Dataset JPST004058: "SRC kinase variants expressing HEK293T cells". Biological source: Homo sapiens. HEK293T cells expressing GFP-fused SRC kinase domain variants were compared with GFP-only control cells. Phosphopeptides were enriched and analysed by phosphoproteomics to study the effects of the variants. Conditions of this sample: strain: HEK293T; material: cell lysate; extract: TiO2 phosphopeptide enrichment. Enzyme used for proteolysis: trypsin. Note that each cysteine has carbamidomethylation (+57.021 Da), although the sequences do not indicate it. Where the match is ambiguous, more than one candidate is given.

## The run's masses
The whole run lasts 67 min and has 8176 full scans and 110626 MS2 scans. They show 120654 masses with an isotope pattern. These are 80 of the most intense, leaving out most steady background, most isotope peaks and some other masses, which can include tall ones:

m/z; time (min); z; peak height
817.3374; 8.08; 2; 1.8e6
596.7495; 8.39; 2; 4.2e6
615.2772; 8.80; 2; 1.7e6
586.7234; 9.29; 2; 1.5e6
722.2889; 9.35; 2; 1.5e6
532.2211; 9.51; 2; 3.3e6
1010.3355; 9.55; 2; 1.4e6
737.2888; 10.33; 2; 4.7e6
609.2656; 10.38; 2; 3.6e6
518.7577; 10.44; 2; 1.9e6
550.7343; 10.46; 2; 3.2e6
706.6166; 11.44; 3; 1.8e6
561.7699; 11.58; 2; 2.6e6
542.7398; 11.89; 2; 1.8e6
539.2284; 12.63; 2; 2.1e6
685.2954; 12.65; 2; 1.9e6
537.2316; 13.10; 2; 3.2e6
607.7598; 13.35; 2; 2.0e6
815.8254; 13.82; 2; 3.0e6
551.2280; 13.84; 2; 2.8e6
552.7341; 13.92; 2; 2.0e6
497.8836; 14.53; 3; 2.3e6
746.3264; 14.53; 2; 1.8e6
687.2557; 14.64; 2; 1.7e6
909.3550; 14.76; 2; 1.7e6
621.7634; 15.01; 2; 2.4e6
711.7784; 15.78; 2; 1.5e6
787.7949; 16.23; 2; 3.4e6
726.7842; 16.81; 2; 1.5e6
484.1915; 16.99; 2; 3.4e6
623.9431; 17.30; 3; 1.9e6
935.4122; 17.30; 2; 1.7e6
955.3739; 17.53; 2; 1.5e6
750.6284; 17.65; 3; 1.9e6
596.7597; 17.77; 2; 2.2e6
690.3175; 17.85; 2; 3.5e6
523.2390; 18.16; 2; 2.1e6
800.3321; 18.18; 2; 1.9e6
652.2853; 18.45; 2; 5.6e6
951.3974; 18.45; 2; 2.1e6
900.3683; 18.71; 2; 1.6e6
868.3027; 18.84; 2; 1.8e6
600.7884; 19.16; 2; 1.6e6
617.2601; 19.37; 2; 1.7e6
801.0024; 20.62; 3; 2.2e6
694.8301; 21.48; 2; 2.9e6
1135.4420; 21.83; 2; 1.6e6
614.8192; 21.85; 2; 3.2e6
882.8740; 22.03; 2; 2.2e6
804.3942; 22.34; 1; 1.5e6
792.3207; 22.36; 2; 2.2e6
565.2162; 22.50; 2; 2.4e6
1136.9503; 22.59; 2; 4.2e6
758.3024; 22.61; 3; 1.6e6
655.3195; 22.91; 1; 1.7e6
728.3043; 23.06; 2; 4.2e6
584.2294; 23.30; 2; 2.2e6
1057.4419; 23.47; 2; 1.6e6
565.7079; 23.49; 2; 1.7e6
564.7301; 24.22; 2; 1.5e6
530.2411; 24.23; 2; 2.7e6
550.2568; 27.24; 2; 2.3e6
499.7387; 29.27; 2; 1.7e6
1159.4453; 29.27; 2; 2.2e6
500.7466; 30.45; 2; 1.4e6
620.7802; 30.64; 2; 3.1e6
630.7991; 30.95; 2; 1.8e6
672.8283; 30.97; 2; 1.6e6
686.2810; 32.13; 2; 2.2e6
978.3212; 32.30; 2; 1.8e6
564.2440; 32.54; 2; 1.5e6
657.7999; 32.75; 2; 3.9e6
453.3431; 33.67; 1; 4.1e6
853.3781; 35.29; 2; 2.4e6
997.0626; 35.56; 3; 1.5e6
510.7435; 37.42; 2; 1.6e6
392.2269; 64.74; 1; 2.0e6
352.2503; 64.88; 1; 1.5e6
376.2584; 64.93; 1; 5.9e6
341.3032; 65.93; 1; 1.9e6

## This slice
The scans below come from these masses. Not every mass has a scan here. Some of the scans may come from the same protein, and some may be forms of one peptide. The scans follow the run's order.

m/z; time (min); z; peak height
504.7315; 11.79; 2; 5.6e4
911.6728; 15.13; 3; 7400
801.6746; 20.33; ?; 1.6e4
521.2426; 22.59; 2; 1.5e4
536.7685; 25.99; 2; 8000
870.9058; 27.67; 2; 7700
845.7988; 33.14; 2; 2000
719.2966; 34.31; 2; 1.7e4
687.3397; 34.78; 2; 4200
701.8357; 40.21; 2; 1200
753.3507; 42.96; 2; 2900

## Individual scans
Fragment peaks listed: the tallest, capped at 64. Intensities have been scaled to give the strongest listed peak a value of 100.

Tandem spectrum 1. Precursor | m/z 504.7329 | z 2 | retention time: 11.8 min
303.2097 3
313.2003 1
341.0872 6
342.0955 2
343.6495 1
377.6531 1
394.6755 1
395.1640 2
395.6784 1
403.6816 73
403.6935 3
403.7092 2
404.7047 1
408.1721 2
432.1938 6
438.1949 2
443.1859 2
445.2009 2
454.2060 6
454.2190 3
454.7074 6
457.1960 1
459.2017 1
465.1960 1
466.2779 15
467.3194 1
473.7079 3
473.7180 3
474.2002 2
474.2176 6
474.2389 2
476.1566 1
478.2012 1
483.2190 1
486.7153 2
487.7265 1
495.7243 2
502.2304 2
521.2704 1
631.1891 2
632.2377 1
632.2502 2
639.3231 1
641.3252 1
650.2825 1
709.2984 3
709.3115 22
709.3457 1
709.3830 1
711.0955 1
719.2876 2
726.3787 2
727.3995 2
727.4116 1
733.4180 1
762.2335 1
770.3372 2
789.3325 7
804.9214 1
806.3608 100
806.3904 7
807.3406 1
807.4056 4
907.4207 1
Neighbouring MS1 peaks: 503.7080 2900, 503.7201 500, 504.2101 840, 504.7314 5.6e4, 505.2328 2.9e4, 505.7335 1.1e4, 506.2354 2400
Peak annotations:
y5: 806.36
y5^2+: 403.68
y4: 709.31
y3: 466.28
y5-17: 789.33
y6^2+ isotope: 454.71
internal-PY[Phospho]: 341.09
y6^2+: 454.21
y2: 303.21
y6-18^2+: 445.20
internal-PY[Phospho]YK: 632.25
y5-17^2+: 395.16
p-18^2+: 495.72
y6: 907.42
Sequence: TTPY[Phospho]YKR
Chance of being right: 95%
Alternative assignments: TTPYY[Phospho]KR (5%)
From: Pre-mRNA-splicing factor RBM22 (RBM22, Q9NW64)

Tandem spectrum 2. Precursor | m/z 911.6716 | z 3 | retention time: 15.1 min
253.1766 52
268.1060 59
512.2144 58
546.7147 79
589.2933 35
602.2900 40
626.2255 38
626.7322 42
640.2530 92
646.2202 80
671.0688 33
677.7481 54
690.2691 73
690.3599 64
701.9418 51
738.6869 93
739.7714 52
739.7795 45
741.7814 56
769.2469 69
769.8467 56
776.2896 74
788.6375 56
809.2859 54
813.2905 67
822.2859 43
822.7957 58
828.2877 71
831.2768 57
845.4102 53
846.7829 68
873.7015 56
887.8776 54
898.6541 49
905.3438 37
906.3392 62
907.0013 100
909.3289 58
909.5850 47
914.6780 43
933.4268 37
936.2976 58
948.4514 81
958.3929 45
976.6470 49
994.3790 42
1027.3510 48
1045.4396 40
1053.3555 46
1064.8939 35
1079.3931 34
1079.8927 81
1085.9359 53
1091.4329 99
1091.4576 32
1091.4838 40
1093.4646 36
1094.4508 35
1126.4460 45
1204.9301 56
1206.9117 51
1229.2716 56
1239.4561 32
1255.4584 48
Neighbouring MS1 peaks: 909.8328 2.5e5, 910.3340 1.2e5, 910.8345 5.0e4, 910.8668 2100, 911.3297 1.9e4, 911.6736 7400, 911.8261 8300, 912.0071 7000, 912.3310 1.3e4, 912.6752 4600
Peak annotations:
y9: 1091.43
y11^2+: 690.27
b13-17^2+: 813.29
b5: 512.21
b12^2+: 741.78
b11^2+: 677.75
b19^2+: 1206.91
b16^2+: 1027.35
y10^2+ isotope: 626.73
y8: 994.38
y10^2+: 626.23
b10: 1239.46
Sequence: SHTGERPY[Phospho]ACDQCPY[Phospho]ACAQSSK
Chance of being right: 80%
Alternative assignments: S[Phospho]HTGERPYACDQCPY[Phospho]ACAQSSK (5%)
From: Zinc finger protein 296 (ZNF296, Q8WUU4)

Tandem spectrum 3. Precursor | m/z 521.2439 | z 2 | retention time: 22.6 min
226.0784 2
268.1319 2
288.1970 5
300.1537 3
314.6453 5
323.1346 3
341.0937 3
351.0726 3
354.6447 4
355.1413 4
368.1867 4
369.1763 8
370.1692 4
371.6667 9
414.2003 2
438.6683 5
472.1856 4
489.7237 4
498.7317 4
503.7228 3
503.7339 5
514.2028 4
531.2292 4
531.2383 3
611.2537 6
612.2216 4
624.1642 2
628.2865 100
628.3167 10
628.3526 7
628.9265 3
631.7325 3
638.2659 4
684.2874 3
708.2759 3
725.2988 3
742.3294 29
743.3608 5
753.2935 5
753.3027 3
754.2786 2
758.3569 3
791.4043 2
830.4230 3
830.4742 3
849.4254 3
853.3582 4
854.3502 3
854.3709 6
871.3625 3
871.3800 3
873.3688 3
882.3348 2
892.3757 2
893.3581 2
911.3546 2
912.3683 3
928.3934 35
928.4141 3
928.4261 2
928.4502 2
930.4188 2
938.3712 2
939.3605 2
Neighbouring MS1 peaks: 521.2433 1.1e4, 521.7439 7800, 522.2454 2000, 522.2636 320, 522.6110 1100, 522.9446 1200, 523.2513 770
Peak annotations:
y4: 628.29
y7: 928.39
y5: 742.33
y5^2+: 371.67
y4-17: 611.25
y4^2+: 314.65
y6-18: 853.36
y3-17: 514.20
y3: 531.23
y6: 871.36
b3: 300.15
y6-17: 854.35
y5-17: 725.30
b4: 414.20
y7-17: 911.35
b6: 754.28
Sequence: LGENPY[Phospho]IR
Chance of being right: 99%
From: Pre-mRNA-splicing factor RBM22 (RBM22, Q9NW64)

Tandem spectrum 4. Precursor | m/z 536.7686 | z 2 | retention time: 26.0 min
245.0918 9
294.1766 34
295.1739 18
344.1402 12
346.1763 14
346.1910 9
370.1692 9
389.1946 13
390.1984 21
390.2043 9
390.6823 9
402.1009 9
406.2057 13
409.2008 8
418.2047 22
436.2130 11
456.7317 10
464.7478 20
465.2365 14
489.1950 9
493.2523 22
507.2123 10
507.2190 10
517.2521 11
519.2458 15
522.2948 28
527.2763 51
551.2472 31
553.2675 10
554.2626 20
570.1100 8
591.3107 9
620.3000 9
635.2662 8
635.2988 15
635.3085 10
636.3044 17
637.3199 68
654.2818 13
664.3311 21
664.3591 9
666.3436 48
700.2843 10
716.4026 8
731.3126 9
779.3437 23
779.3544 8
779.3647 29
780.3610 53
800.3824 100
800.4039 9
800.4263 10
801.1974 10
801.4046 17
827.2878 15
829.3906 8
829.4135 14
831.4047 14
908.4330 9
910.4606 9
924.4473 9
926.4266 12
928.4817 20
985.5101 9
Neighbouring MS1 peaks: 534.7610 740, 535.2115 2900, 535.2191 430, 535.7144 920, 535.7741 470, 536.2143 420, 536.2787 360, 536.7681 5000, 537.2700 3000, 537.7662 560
Peak annotations:
y6: 800.38
y5: 637.32
y2: 294.18
b5: 551.25
y4: 522.29
y8^2+: 493.25
b4-18: 418.20
b6: 664.33
y7^2+: 464.75
y7: 928.48
b8: 926.43
b4: 436.21
internal-YDLD: 507.21
y7-18: 910.46
y5-17: 620.30
y8: 985.51
b8-18: 908.43
y3: 409.20
b7: 779.35
Sequence: SGKYDLDFK
Chance of being right: 99%
From: Alpha-enolase (ENO1, P06733)

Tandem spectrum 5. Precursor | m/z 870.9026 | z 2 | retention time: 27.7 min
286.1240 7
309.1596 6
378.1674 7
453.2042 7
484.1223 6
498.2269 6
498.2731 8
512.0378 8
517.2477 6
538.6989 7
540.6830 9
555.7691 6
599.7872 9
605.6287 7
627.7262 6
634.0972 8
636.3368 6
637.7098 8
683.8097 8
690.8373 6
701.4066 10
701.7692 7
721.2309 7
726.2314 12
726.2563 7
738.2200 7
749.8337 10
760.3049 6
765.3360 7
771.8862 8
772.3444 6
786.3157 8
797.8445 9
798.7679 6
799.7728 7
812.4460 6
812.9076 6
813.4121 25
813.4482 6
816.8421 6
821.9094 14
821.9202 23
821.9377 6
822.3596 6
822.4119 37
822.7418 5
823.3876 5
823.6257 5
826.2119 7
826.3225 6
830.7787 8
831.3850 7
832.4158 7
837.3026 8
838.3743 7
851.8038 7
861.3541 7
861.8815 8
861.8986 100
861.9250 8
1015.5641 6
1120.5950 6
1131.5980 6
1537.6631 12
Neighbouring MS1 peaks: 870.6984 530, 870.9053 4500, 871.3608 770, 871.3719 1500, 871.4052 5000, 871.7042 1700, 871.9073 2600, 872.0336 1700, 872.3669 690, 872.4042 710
Peak annotations:
p-18^2+: 861.90
p-98^2+: 821.91
b14: 1537.66
b6: 726.23
y14^2+: 749.83
b15^2+: 797.84
internal-PVGML: 498.27
b8-98: 786.32
y10: 1015.56
Sequence: EISNS[Phospho]DGTRPVGMLGK
Chance of being right: 45%
Alternative assignments: EIS[Phospho]NSDGTRPVGMLGK (45%)
From: Pre-mRNA-splicing factor RBM22 (RBM22, Q9NW64)

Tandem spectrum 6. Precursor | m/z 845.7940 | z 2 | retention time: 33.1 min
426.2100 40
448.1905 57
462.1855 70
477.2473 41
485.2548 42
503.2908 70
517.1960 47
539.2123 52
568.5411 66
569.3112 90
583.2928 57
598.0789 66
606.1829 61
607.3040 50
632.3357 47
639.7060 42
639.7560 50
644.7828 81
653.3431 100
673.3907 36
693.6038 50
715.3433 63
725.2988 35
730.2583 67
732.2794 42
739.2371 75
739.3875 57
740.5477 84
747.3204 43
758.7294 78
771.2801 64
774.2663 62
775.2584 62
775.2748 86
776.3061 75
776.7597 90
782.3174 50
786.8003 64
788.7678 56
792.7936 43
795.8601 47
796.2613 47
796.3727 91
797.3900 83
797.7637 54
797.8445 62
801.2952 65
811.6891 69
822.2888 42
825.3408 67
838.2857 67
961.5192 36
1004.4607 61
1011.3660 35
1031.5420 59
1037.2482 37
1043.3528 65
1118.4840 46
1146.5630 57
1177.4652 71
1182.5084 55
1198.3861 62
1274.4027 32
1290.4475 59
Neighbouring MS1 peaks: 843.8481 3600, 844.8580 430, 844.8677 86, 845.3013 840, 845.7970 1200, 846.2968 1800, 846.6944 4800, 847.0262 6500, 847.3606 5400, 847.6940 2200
Peak annotations: none made
Sequence: no peptide assigned

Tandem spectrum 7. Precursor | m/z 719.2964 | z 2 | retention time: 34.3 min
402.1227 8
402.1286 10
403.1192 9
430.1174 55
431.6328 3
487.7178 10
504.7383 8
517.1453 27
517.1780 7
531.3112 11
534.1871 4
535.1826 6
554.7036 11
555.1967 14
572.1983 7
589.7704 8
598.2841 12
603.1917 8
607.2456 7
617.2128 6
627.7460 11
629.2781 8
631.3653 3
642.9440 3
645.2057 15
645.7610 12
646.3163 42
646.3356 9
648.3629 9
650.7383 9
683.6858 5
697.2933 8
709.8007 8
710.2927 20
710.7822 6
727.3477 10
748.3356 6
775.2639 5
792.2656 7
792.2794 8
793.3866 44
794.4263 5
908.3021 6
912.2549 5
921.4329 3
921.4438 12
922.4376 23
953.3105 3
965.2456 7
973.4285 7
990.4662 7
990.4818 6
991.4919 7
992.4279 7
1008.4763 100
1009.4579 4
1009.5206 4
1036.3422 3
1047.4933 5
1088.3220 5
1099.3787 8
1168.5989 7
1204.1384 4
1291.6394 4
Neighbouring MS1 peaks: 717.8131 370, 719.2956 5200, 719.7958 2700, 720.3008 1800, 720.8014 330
Peak annotations:
y8: 1008.48
b2: 430.12
y6: 793.39
y5: 646.32
b3: 517.15
p-18^2+: 710.29
b4: 645.21
y7: 921.44
a2: 402.12
y8^2+: 504.74
b5: 792.28
y8-18: 990.47
a4: 617.21
p-17^2+: 710.78
b7: 1036.34
Sequence: Y[Phospho]WSQFDENIR
Chance of being right: 99%
From: E3 ubiquitin-protein ligase BRE1A (RNF20, Q5VTR2)

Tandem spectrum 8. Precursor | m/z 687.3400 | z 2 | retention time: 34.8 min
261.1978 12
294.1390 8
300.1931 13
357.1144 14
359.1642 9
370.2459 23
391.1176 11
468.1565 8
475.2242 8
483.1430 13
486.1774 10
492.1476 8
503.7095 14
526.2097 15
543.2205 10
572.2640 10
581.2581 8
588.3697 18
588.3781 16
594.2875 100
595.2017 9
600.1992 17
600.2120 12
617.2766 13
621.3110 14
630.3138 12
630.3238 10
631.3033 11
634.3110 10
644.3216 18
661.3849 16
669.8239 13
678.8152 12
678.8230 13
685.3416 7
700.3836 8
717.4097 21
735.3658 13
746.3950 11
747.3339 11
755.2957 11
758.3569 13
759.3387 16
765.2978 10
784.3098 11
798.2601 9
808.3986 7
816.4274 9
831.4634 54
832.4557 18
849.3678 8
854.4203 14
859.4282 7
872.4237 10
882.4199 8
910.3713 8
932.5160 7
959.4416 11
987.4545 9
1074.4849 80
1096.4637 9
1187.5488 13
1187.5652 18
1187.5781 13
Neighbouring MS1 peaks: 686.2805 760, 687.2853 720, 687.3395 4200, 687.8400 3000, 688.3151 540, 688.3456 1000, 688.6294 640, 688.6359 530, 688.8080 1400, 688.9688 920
Peak annotations:
y9^2+: 594.29
y8: 1074.48
y7: 831.46
y3-18: 370.25
y6: 717.41
y5: 588.37
y9: 1187.57
p-17^2+: 678.82
b3: 300.19
b4: 543.22
b9-18: 1096.46
y6-17: 700.38
Sequence: SVLY[Phospho]NESLQLK
Chance of being right: 99%
From: E3 ubiquitin-protein ligase BRE1A (RNF20, Q5VTR2)

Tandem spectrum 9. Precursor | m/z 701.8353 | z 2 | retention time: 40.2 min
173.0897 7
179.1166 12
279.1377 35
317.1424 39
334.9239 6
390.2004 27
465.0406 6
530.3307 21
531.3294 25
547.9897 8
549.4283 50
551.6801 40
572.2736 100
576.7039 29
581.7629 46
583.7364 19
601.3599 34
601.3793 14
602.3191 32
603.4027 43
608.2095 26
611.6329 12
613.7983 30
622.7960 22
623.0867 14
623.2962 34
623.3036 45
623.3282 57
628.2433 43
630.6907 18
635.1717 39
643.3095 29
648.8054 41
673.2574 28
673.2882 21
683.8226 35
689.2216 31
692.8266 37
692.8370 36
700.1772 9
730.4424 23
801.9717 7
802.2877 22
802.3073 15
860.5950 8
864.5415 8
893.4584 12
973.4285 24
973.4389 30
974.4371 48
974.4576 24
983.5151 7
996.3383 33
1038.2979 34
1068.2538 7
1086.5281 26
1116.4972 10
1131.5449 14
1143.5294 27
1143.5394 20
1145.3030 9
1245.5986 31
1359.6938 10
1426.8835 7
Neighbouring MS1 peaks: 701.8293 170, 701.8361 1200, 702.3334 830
Peak annotations:
y9^2+: 572.27
b4: 317.14
p-18^2+: 692.83
y5: 601.36
y10-18^2+: 613.80
y7: 973.44
b6: 673.26
y8: 1086.53
y10^2+: 622.80
y4: 530.33
y9: 1143.54
b7: 802.31
Sequence: ASTGIY[Phospho]EALELR
Chance of being right: 99%
From: Alpha-enolase (ENO1, P06733) (or a close relative)

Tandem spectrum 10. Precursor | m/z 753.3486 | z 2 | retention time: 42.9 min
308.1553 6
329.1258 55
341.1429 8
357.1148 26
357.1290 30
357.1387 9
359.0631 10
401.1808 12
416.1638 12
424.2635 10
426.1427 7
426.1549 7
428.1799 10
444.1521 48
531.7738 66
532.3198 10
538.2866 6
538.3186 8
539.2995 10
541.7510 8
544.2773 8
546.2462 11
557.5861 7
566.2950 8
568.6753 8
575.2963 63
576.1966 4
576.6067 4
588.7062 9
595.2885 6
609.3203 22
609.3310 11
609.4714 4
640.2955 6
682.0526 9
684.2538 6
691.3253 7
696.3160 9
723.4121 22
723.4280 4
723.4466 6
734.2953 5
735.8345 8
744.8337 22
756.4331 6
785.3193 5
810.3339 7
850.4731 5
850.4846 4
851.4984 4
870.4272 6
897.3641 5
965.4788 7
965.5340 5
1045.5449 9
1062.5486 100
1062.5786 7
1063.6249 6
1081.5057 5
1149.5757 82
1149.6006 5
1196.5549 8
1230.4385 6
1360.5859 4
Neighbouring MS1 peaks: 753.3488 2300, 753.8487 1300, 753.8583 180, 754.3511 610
Peak annotations:
y9: 1062.55
y10: 1149.58
y9^2+: 531.77
y10^2+: 575.30
a2: 329.13
b3: 444.15
b2: 357.11
y5: 609.32
p-17^2+: 744.83
a3: 416.16
internal-SPDQ: 428.18
internal-PDQ: 341.14
y10-18^2+: 566.30
b3-18: 426.14
y8: 965.48
internal-PDQLAD: 640.30
y4: 538.29
b7: 897.36
y7: 850.47
Sequence: Y[Phospho]ISPDQLADLYK
Chance of being right: 99%
From: Alpha-enolase (ENO1, P06733)

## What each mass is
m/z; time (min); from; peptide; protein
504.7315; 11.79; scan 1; TTPY[Phospho]YKR (site uncertain); RBM22
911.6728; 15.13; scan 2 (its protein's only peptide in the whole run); SHTGERPY[Phospho]ACDQCPY[Phospho]ACAQSSK (site uncertain); ZNF296 (rests on one peptide)
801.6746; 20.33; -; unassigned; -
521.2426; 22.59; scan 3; LGENPY[Phospho]IR; RBM22
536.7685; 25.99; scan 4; SGKYDLDFK; ENO1
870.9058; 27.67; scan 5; EISNS[Phospho]DGTRPVGMLGK (site uncertain); RBM22
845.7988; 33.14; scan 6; unassigned; -
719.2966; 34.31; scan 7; Y[Phospho]WSQFDENIR; RNF20
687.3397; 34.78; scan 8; SVLY[Phospho]NESLQLK; RNF20
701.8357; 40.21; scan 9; ASTGIY[Phospho]EALELR; ENO1 (or a close relative)
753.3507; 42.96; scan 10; Y[Phospho]ISPDQLADLYK; ENO1

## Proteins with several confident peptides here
- Scans 1, 3 and 5: 3 peptides of Pre-mRNA-splicing factor RBM22 (RBM22, Q9NW64). These scans cover residues 28-35, 124-139 and 153-159 of its 420 residues.
- Scans 4, 9 and 10: 3 peptides of Alpha-enolase (ENO1, P06733). These scans cover residues 39-50, 254-262 and 270-281 of its 434 residues. 1 of the peptides could also come from a close relative.
- Scans 7 and 8: 2 peptides of E3 ubiquitin-protein ligase BRE1A (RNF20, Q5VTR2). These scans cover residues 96-105 and 389-399 of its 975 residues.